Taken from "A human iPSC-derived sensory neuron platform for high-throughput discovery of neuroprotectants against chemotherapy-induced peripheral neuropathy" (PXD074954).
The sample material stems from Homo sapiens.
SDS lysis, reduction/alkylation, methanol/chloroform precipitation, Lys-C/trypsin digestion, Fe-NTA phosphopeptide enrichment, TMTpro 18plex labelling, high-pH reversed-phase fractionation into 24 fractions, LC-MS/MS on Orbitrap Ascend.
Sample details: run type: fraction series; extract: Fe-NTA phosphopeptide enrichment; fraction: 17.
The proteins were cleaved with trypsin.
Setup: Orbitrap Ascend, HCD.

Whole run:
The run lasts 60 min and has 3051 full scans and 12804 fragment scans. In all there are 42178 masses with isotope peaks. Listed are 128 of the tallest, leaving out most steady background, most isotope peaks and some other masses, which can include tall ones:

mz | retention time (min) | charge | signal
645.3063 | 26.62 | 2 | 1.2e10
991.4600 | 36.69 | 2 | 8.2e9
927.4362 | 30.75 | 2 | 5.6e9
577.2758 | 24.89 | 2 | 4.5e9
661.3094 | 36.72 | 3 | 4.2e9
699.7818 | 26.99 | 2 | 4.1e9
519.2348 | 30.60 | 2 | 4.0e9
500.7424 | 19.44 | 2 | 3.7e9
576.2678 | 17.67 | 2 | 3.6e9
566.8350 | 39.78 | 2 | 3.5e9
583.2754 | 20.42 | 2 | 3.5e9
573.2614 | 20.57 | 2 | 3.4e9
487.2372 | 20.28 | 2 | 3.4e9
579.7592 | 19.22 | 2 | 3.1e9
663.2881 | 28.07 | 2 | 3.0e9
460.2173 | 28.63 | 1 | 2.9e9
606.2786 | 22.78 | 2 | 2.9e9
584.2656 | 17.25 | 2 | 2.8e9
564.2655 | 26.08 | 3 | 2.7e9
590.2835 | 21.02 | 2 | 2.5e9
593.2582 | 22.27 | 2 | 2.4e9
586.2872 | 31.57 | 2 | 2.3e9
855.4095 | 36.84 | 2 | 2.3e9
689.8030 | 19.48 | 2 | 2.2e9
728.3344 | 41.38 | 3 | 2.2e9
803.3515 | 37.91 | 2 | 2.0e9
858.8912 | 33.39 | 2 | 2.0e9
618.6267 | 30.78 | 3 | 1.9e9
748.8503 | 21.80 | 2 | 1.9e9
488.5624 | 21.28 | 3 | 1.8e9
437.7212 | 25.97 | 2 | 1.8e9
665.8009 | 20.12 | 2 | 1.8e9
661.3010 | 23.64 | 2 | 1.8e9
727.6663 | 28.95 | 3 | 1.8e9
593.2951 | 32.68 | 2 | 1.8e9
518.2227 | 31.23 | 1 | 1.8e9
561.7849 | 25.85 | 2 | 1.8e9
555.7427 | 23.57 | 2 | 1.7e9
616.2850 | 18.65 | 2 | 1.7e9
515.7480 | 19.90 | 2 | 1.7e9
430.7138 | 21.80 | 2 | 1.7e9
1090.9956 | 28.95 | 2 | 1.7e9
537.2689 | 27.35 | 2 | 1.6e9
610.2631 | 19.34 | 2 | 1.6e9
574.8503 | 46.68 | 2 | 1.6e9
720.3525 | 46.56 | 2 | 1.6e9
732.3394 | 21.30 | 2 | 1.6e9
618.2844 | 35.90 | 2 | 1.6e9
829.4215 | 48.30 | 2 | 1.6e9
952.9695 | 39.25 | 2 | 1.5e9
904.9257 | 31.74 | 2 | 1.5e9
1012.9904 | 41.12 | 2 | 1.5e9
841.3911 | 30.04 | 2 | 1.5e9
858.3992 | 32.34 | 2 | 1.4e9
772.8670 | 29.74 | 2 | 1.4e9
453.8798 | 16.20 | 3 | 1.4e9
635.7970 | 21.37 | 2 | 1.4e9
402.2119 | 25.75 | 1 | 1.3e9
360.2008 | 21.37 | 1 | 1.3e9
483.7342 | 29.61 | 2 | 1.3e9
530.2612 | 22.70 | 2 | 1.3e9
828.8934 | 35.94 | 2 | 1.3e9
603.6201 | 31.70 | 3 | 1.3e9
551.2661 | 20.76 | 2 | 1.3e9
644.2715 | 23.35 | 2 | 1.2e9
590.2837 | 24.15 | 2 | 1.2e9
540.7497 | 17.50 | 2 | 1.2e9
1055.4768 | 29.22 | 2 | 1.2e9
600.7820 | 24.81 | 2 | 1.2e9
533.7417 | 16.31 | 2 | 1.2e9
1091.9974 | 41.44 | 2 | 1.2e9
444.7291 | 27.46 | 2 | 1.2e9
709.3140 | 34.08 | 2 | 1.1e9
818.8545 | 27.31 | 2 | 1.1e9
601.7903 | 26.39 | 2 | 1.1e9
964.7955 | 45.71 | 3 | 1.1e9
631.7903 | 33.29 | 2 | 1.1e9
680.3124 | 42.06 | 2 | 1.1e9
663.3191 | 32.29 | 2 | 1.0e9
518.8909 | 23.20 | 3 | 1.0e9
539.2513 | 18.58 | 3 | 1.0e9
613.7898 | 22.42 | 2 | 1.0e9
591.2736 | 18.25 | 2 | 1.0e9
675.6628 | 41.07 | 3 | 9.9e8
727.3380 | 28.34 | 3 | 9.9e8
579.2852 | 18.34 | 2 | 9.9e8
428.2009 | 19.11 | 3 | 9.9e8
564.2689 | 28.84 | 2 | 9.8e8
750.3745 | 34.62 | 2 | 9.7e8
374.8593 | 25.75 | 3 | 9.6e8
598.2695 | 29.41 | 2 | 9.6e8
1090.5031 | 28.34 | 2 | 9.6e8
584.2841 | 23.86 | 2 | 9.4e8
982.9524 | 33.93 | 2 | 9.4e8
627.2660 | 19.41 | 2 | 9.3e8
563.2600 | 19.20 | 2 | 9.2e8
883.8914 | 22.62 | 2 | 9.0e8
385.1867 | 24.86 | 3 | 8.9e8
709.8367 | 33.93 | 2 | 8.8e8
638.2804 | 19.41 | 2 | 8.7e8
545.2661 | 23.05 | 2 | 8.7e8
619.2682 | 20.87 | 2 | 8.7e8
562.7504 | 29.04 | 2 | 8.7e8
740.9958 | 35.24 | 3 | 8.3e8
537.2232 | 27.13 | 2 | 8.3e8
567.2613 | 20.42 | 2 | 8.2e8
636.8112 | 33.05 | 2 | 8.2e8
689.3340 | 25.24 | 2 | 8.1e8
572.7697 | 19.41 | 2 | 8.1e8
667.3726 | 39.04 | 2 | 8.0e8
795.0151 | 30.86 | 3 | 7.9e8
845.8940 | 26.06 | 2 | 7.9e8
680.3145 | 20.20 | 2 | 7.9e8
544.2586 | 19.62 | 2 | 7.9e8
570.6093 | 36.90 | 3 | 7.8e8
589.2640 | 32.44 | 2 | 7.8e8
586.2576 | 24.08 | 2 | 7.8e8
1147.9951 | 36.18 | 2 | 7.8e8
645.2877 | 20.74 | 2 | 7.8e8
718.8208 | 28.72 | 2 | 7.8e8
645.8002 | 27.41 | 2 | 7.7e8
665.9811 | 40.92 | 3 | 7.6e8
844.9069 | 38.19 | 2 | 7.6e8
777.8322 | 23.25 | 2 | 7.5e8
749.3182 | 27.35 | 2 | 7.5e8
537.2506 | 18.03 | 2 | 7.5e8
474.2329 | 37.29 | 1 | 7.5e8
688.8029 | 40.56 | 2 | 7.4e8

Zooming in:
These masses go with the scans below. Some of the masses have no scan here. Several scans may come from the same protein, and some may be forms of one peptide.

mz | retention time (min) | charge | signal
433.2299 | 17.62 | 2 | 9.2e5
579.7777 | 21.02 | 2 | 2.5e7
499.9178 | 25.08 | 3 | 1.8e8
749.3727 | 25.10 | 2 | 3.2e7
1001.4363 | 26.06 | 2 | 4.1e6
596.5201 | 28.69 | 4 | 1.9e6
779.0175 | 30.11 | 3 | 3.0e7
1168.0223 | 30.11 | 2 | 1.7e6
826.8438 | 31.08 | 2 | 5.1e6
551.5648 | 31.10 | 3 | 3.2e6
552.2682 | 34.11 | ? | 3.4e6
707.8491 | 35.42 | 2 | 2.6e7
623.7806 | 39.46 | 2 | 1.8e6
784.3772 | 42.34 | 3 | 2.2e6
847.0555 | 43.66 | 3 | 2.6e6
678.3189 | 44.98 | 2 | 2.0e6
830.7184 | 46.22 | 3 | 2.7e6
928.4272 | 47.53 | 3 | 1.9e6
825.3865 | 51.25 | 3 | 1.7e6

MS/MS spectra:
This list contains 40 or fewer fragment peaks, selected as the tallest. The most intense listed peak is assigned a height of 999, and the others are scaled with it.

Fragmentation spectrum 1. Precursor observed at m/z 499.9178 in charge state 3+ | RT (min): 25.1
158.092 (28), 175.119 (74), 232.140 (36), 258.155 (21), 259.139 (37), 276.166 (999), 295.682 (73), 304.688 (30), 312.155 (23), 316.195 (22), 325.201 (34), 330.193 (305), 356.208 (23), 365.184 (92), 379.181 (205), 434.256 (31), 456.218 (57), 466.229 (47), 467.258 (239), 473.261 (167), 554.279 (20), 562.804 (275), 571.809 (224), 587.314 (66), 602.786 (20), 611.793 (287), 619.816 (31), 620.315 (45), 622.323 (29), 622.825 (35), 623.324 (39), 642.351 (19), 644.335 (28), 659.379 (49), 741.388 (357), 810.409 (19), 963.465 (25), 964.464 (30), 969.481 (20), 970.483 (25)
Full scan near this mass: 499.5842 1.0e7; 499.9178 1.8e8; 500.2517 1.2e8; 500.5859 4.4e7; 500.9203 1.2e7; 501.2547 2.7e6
Ranked matches:
1) (tmtpro)-ERS(ph)PGPVDTR | very high
Ion assignments: y2 (276.17), y7 (741.39), b3-H3PO4^2 (330.19), b8^2 (611.79), b8-H3PO4^2 (562.80), prec-H3PO4^3 (467.26), b3^2 (379.18), y1 (175.12), b2^2 (295.68), y5 (587.31), b5^2 (456.22), b3-H3PO4 (659.38), int(PGPVD) (466.23), y2-NH3 (259.14), b1 (434.26), y1-NH3 (158.09), y6 (644.34), int(PVD) (312.16), y2-H2O (258.16), b8-H2O^2 (602.79), b7^2 (554.28), y8-H3PO4 (810.41)

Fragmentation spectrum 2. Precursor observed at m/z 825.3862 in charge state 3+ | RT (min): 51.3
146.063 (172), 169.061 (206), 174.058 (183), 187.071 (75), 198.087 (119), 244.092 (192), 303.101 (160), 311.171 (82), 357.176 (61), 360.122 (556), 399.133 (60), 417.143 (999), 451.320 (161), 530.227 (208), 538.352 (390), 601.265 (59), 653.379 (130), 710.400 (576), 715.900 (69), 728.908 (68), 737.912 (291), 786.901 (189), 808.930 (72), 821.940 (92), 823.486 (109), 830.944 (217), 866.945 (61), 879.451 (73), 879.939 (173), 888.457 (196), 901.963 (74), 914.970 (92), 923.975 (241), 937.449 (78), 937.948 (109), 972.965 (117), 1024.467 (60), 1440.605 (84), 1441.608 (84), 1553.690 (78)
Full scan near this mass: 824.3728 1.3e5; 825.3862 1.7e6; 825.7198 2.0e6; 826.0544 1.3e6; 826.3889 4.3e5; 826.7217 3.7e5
Ranked matches:
1) (ac)-MEGGLADGEPDRTS(ph)LLGDSK(tmtpro) | low
2) (ac)-MEGGLADGEPDRT(ph)SLLGDSK(tmtpro) | very low
These differ only in where the modification sits.
Ion assignments, taking the likeliest candidate: b4 (417.14), y4 (710.40), b3 (360.12), y2 (538.35), y11-H3PO4^2 (737.91), y15-H3PO4^2 (923.98), y13-H3PO4^2 (830.94), b5 (530.23), int(EG-H2O) (169.06), y14-H3PO4^2 (888.46), int(EGG) (244.09), y11^2 (786.90), b1 (174.06), y13^2 (879.94), a1 (146.06), y1 (451.32), b2 (303.10), y3 (653.38), y15^2 (972.97), y5 (823.49), y14^2 isotope (937.95), b14-H3PO4 isotope (1441.61), b14-H3PO4 (1440.61), b15-H3PO4 (1553.69), y14^2 (937.45), int(EG) (187.07), int(EGGL) (357.18), b4-H2O (399.13), b6 (601.27)

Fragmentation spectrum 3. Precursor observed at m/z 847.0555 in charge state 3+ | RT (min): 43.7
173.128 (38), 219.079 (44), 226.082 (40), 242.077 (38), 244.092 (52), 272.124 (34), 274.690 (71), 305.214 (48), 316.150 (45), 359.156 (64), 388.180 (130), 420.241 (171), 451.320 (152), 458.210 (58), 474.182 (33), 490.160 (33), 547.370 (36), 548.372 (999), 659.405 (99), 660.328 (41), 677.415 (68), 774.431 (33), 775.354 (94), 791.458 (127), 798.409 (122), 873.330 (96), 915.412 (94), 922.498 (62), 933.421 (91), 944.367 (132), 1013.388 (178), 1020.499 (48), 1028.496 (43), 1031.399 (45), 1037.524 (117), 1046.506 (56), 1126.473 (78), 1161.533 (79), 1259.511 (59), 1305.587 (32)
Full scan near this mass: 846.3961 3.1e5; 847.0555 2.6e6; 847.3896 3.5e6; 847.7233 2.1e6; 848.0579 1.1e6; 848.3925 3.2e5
Ranked matches:
1) (tmtpro)-N(deam)GS(ph)NDASLDSGVDMNEPK(tmtpro) | high
Ion assignments: y2 (548.37), b7-H2O (1013.39), b1 (420.24), y1 (451.32), b6 (944.37), y4 (791.46), y6 (1037.52), y3-H2O (659.41), b5 (873.33), b5-H3PO4 (775.35), b7-H3PO4 (933.42), b9-H3PO4 (1161.53), b8-H2O (1126.47), y2^2 (274.69), y3 (677.42), int(DSGV) (359.16), y5 (922.50), b9 (1259.51), b8-H3PO4 (1046.51), int(NE) (244.09), y6-NH3 (1020.50), whole tag (305.21), b7 (1031.40), int(SLD) (316.15), b4-H3PO4 (660.33), int(NE-H2O) (226.08), int(GVD) (272.12), int(DMNE) (490.16), y4-NH3 (774.43), b11-H3PO4 (1305.59)

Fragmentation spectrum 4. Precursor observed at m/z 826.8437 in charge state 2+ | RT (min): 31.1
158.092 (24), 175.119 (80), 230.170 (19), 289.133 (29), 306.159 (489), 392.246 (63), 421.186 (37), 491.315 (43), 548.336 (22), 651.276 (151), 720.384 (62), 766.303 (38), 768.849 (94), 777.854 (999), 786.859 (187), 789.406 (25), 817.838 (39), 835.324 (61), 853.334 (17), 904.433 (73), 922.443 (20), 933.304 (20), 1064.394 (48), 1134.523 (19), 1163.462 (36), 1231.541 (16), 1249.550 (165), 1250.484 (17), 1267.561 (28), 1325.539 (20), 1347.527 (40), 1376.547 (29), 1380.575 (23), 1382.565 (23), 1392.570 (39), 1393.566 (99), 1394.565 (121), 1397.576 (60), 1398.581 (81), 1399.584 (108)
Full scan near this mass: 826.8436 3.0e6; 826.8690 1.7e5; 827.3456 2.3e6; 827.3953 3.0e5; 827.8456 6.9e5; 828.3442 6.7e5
Ranked matches:
1) (tmtpro)-SVGGDS(ph)DTEDMR | very high
Ion assignments: prec-H3PO4^2 (777.85), y2 (306.16), b10-H3PO4 (1249.55), y5 (651.28), y1 (175.12), b7-H3PO4 (904.43), b1 (392.25), b5 (720.38), y7-H3PO4 (835.32), y10-H3PO4 (1064.39), b2 (491.32), b10 (1347.53), prec-H2O^2 (817.84), y6 (766.30), y3 (421.19), y11-H3PO4 (1163.46), y2-NH3 (289.13), b6-H3PO4 (789.41), y1-NH3 (158.09), b3 (548.34), y7 (933.30), b9-H3PO4 (1134.52)

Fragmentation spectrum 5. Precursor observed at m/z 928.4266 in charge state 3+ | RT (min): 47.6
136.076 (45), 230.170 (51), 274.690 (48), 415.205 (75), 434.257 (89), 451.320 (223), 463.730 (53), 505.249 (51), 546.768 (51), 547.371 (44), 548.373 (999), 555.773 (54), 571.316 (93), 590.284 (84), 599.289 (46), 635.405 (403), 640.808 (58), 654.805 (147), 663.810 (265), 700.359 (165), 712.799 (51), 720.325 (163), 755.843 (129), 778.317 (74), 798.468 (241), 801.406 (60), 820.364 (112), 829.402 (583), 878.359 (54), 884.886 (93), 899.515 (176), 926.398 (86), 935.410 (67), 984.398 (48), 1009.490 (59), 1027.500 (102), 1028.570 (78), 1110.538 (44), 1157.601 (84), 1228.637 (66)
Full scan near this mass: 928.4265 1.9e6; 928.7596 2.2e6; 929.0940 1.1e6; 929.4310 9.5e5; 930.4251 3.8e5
Ranked matches:
1) (tmtpro)-EHEEPTT(ph)SEMAEETYSPK(tmtpro) | low
2) (tmtpro)-EHEEPT(ph)TSEMAEETYSPK(tmtpro) | low
3) (tmtpro)-EHEEPTTS(ph)EMAEETYSPK(tmtpro) | very low
These differ only in where the modification sits.
Ion assignments, taking the likeliest candidate: y2 (548.37), b4 (829.40), y3 (635.41), b9-H3PO4^2 (663.81), y4 (798.47), y1 (451.32), y5 (899.52), b3 (700.36), b6 (1027.50), b2 (571.32), b1 (434.26), y7 (1157.60), b4^2 (415.21), b10^2 (778.32), y8 (1228.64), a4 (801.41), b6-H2O (1009.49), b12^2 (878.36), b7-H3PO4^2 (555.77), b5^2 (463.73), b6-H2O^2 (505.25), b9^2 (712.80), b14-H2O^2 (984.40), y2^2 (274.69), b8-H3PO4^2 (599.29), Y immonium (136.08), b7-H3PO4 (1110.54)

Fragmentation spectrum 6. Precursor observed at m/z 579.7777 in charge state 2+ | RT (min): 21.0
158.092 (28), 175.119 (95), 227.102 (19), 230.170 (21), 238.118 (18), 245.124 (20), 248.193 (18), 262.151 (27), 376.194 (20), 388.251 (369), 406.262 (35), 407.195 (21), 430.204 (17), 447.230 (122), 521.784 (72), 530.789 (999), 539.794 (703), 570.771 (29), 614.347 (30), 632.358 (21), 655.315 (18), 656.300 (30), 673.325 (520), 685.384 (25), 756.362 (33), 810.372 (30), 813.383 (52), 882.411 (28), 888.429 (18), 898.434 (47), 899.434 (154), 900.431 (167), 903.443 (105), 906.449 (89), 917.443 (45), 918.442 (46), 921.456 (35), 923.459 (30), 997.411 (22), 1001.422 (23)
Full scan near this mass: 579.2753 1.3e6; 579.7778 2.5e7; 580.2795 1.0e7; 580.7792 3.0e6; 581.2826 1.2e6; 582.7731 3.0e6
Ranked matches:
1) (tmtpro)-T(ph)PEANSR | very high
Ion assignments: prec-H3PO4^2 (530.79), y6 (673.33), y4 (447.23), y1 (175.12), y6-NH3 (656.30), b3-H3PO4 (614.35), prec-H2O^2 (570.77), y1-NH3 (158.09), y2 (262.15), b4-H3PO4 (685.38), y2-NH3 (245.12), y3 (376.19), int(PE) (227.10), y6-H2O (655.32), y4-NH3 (430.20)

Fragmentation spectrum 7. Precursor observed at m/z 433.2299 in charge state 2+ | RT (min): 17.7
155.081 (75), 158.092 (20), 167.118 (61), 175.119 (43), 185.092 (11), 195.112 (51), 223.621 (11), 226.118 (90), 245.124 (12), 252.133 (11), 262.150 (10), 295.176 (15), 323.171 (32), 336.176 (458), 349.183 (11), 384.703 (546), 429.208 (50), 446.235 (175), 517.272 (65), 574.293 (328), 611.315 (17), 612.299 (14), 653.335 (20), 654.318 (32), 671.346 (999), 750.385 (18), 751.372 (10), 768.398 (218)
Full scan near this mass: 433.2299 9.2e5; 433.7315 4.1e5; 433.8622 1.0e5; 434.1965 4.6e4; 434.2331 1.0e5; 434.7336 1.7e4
Ranked matches: not identified

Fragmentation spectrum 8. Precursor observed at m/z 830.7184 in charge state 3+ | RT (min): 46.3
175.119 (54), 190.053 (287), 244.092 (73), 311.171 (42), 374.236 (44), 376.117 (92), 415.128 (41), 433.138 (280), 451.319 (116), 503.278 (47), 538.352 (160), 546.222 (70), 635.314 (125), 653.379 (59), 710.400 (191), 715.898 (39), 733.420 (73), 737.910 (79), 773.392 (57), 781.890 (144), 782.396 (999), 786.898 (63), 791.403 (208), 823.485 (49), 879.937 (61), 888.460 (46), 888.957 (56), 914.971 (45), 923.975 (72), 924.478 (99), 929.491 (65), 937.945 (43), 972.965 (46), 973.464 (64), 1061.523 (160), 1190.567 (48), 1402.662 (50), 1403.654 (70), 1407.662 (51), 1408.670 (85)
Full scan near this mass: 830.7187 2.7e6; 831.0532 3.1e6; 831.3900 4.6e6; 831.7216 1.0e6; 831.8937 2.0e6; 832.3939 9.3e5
Ranked matches:
1) (ac)-M(ox)EGGLADGEPDRTS(ph)LLGDSK(tmtpro) | moderate
2) (ac)-M(ox)EGGLADGEPDRT(ph)SLLGDSK(tmtpro) | very low
These differ only in where the modification sits.
Ion assignments, taking the likeliest candidate: b1 (190.05), b4 (433.14), y4 (710.40), y2 (538.35), y1 (451.32), y15-H3PO4^2 isotope (924.48), b3 (376.12), y11-H3PO4^2 (737.91), int(EGG) (244.09), y15-H3PO4^2 (923.98), b5 (546.22), y15^2 isotope (973.46), y11^2 (786.90), y13^2 (879.94), y3 (653.38), y14-H3PO4^2 isotope (888.96), y5 (823.49), y14-H3PO4^2 (888.46), y15^2 (972.97), b4-H2O (415.13)

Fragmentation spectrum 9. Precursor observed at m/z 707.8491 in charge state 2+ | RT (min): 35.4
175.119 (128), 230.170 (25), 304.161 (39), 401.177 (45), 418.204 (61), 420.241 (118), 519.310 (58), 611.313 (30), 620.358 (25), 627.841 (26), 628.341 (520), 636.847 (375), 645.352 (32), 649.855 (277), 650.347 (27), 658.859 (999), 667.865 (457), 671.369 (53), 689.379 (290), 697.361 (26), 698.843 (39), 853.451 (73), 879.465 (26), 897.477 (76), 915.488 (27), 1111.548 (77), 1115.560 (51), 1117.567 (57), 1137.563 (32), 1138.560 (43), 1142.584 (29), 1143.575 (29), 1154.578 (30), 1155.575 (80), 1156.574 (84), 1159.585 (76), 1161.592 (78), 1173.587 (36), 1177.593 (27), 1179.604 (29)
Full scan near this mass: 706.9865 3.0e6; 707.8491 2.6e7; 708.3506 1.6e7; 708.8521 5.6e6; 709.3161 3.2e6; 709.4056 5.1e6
Ranked matches:
1) (tmtpro)-DVTS(ph)PINER | very high
Ion assignments: prec-H3PO4^2 (658.86), y5 (628.34), b4-H3PO4 (689.38), y1 (175.12), b1 (420.24), y8-H3PO4 (897.48), y3 (418.20), b2 (519.31), y3-NH3 (401.18), y2 (304.16), prec-H2O^2 (698.84), y5-NH3 (611.31), y6-H3PO4 (697.36), b3 (620.36)

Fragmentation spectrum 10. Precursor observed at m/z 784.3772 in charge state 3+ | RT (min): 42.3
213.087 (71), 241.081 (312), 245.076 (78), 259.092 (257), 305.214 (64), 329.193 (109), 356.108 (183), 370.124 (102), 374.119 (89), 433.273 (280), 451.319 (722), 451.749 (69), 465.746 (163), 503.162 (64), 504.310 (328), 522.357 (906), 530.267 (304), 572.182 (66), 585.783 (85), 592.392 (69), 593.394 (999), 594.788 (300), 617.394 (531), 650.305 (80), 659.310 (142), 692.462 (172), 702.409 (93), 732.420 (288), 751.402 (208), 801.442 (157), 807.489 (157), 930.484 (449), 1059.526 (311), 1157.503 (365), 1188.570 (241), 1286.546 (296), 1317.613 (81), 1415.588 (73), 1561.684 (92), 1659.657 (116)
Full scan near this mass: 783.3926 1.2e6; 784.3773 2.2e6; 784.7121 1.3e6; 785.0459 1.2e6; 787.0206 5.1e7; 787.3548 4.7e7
Ranked matches:
1) (tmtpro)-QALDS(ph)EEEEEDVAAK(tmtpro) | very high
Ion assignments: y3 (593.39), y2 (522.36), y1 (451.32), b3 (617.39), b6-H3PO4 (930.48), b7 (1157.50), b2 (504.31), int(EE-H2O) (241.08), b7-H3PO4 (1059.53), b8 (1286.55), b4 (732.42), b1 (433.27), int(EE) (259.09), b8-H3PO4 (1188.57), int(EED-H2O) (356.11), y4 (692.46), y5 (807.49), b5-H3PO4 (801.44), b11 (1659.66), b11-H3PO4 (1561.68), int(EED) (374.12), b9-H3PO4 (1317.61), int(ED) (245.08), b9 (1415.59), whole tag (305.21), int(EEED) (503.16)

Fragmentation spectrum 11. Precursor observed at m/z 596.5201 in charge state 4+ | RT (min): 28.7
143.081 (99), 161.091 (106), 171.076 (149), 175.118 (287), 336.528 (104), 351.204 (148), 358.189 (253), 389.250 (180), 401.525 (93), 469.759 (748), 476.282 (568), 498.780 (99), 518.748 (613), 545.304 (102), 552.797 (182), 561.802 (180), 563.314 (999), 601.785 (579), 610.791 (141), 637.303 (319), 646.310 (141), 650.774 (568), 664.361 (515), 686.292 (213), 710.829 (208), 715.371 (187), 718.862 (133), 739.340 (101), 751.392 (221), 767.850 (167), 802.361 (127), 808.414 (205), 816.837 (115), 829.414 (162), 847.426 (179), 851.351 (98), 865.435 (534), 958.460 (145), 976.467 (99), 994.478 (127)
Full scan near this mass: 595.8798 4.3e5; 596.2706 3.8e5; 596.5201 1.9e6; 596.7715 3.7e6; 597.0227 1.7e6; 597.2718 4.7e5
Ranked matches:
1) (tmtpro)-GNS(ph)RPGT(ph)PSAEGGSTSSTLR | very high
Ion assignments: y5 (563.31), b7-H3PO4^2 (518.75), b2 (476.28), b9-H2O^2 (650.77), y9 (865.44), y6 (664.36), y1 (175.12), y7 (751.39), b10-H2O^2 (686.29), b11-H3PO4^2 (710.83), y8 (808.41), y3 (389.25), y9-H2O (847.43), b13-H3PO4^2 (767.85), b4-H3PO4^2 (351.20), b10-H3PO4^2 (646.31), b9-H3PO4^2 (610.79), y10 (994.48), b13^2 (816.84), b3-H3PO4 (545.30), b12-H3PO4^2 (739.34), y10-H2O (976.47), b14-H2O^2 (851.35)

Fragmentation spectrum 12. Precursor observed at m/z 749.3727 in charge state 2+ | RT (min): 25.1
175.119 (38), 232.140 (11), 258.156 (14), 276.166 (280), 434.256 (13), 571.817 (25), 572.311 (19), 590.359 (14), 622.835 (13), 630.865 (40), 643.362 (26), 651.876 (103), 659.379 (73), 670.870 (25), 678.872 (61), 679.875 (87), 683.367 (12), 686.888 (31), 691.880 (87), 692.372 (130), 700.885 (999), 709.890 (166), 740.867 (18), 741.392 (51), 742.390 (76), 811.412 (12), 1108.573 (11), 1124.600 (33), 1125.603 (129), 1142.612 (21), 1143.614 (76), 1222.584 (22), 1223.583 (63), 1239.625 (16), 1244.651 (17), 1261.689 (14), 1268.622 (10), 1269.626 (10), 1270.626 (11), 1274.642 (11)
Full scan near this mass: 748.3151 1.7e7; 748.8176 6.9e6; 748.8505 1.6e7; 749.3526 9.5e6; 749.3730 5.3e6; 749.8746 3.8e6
The same neutral mass as scan 1, in a different charge state and at about the same time. The peaks in common include that scan's b1, y1, y2 and y7.
Ranked matches:
1) (tmtpro)-ERS(ph)PGPVDTR | very high
Ion assignments: y2 (276.17), b3-H3PO4 (659.38), y7 (741.39), y1 (175.12), b8-H3PO4 (1124.60), b8 (1222.58), prec-NH3^2 (740.87), y2-H2O (258.16), b2 (590.36), b1 (434.26)

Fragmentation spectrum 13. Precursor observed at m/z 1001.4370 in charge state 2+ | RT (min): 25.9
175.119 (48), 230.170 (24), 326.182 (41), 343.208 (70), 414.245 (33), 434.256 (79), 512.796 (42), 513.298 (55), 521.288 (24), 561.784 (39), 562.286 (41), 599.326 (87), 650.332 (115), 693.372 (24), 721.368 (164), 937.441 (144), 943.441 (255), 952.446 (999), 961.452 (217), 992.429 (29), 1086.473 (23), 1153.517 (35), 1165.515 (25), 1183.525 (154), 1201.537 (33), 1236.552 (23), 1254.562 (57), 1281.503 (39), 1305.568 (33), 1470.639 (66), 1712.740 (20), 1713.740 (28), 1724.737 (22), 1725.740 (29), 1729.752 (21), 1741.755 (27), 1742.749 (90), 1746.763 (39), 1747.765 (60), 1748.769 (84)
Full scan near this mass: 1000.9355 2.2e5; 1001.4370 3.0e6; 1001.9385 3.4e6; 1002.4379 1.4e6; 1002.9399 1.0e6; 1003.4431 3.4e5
Ranked matches:
1) (tmtpro)-ESEAPGGGC(cam)SS(ph)GGAAPAR | high
2) (tmtpro)-ESEAPGGGC(cam)S(ph)SGGAAPAR | very low
These differ only in where the modification sits.
Ion assignments, taking the likeliest candidate: prec-H3PO4^2 (952.45), b4 (721.37), y14-H3PO4 (1183.53), b3 (650.33), y7 (599.33), b1 (434.26), y3 (343.21), y17-H3PO4 (1470.64), y15-H3PO4 (1254.56), y1 (175.12), y3-NH3 (326.18), y14 (1281.50), y4 (414.25), b11-H3PO4 (1305.57), prec-H2O^2 (992.43), a4 (693.37), b2 (521.29), b10 (1236.55), y13-H3PO4 (1086.47)

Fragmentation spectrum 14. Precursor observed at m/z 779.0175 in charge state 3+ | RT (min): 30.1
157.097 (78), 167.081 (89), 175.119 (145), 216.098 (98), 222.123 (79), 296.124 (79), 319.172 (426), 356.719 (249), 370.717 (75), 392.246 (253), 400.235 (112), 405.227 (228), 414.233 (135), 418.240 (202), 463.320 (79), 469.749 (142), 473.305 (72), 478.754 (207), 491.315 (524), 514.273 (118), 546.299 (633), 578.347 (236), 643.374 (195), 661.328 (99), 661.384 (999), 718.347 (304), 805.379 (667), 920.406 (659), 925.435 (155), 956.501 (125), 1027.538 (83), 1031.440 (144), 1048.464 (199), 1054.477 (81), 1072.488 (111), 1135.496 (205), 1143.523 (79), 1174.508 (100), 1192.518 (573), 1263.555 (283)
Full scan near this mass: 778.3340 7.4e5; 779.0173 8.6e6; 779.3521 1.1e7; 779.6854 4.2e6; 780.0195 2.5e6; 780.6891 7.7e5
Ranked matches:
1) (tmtpro)-SVST(ph)PSEAGSQDSGDGAVGSR | very high
Ion assignments: b4-H3PO4 (661.38), y9 (805.38), y10 (920.41), y6 (546.30), y13 (1192.52), b2 (491.32), y3 (319.17), y8 (718.35), y14 (1263.56), b1 (392.25), b3 (578.35), y12 (1135.50), y4 (418.24), y11 (1048.46), b6-H2O (925.44), y1 (175.12), y11-NH3 (1031.44), b7 (1072.49), y13-H2O (1174.51), y7 (661.33), int(SQ) (216.10), b7-H2O (1054.48), b8 (1143.52), a2 (463.32), int(VG) (157.10), b2-H2O (473.31)

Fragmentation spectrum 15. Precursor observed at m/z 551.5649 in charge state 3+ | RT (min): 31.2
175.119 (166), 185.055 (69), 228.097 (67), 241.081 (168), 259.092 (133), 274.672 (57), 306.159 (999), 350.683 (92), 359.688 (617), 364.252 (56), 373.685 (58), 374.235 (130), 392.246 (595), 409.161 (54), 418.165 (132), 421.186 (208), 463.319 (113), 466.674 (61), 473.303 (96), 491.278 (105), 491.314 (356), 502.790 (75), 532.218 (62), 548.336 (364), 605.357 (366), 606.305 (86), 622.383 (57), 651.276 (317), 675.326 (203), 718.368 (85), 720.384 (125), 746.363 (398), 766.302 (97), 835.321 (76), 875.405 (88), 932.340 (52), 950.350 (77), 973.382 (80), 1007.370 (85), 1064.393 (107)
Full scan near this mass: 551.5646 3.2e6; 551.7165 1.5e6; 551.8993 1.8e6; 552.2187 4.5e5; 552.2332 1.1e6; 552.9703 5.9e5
The same neutral mass as scan 4, in a different charge state and at about the same time. Recurring here: scan 4's b2, b3, b5, y1, y2, y3, y5 and y6.
Ranked matches:
1) (tmtpro)-SVGGDS(ph)DTEDMR | very high
Ion assignments: y2 (306.16), b1 (392.25), b4 (605.36), b3 (548.34), b2 (491.31), y5 (651.28), y3 (421.19), y1 (175.12), y7-H3PO4^2 (418.17), b5 (720.38), a2 (463.32), y10-H3PO4 (1064.39), y6 (766.30), b2-H2O (473.30), y9-H3PO4 (1007.37), y8-H3PO4 (950.35), y7-H3PO4 (835.32), y4-H2O (532.22), a1 (364.25)

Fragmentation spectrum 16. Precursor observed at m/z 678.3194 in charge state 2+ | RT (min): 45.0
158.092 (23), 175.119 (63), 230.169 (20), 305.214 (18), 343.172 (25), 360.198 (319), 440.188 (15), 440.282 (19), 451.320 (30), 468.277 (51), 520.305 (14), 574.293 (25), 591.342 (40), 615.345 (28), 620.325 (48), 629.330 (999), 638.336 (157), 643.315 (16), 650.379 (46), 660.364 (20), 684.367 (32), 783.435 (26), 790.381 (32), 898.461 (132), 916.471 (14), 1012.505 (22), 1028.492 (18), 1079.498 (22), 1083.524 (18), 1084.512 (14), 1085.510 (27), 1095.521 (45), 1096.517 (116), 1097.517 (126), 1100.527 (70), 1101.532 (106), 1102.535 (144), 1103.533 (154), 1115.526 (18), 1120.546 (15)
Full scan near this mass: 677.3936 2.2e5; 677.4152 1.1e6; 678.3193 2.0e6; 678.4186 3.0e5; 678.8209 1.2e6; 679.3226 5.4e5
Ranked matches:
1) (tmtpro)-YFS(ph)VDGGAR | very high
Ion assignments: prec-H3PO4^2 (629.33), y4 (360.20), b5-H3PO4 (898.46), y1 (175.12), b1 (468.28), y8-H3PO4 (790.38), b3-H3PO4 (684.37), b2 (615.35), b4-H3PO4 (783.44), y6 (574.29), y4-NH3 (343.17), y1-NH3 (158.09), b7-H3PO4 (1012.51), a1 (440.28), whole tag (305.21), y7-H3PO4 (643.32)

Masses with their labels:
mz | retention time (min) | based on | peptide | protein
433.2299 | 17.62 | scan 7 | not assigned | -
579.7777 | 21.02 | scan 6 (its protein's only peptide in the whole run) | (tmtpro)-T(ph)PEANSR | KIF1B (rests on one peptide)
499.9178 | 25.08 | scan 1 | (tmtpro)-ERS(ph)PGPVDTR | CBARP
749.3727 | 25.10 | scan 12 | (tmtpro)-ERS(ph)PGPVDTR | CBARP
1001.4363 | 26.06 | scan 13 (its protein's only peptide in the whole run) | (tmtpro)-ESEAPGGGC(cam)SS(ph)GGAAPAR (site uncertain) | SLC6A11 (rests on one peptide)
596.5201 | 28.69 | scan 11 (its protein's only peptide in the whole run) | (tmtpro)-GNS(ph)RPGT(ph)PSAEGGSTSSTLR | GTF2F1 (rests on one peptide)
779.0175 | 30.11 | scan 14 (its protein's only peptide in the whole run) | (tmtpro)-SVST(ph)PSEAGSQDSGDGAVGSR | DYNC1I2 (rests on one peptide)
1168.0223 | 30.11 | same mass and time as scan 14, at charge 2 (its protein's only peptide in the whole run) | (tmtpro)-SVST(ph)PSEAGSQDSGDGAVGSR | DYNC1I2 (rests on one peptide)
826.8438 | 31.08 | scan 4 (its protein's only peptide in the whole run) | (tmtpro)-SVGGDS(ph)DTEDMR | TASOR (rests on one peptide)
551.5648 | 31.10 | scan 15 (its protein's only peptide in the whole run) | (tmtpro)-SVGGDS(ph)DTEDMR | TASOR (rests on one peptide)
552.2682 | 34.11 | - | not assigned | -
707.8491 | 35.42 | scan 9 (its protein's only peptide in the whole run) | (tmtpro)-DVTS(ph)PINER | ANKS3 (rests on one peptide)
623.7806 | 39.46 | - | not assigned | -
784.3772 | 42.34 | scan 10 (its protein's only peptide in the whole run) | (tmtpro)-QALDS(ph)EEEEEDVAAK(tmtpro) | RETREG2 (rests on one peptide)
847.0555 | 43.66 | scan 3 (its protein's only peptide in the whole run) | (tmtpro)-N(deam)GS(ph)NDASLDSGVDMNEPK(tmtpro) | FAM171A1 (rests on one peptide)
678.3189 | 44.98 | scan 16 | (tmtpro)-YFS(ph)VDGGAR | CBARP
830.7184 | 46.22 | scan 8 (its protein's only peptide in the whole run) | (ac)-M(ox)EGGLADGEPDRTS(ph)LLGDSK(tmtpro) (site uncertain) | OSBPL8 (rests on one peptide)
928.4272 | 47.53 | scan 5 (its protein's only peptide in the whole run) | (tmtpro)-EHEEPTT(ph)SEMAEETYSPK(tmtpro) (site uncertain) | IGFBP5 (rests on one peptide)
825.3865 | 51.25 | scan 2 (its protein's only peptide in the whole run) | (ac)-MEGGLADGEPDRTS(ph)LLGDSK(tmtpro) (site uncertain) | OSBPL8 (rests on one peptide)

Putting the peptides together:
- Scans 1, 12 and 16: 2 peptides of Isoform 2 of Voltage-dependent calcium channel beta subunit-associated regulatory protein (CBARP, Q8N350-4). These scans cover residues 386-394 and 412-421 of its 453 residues.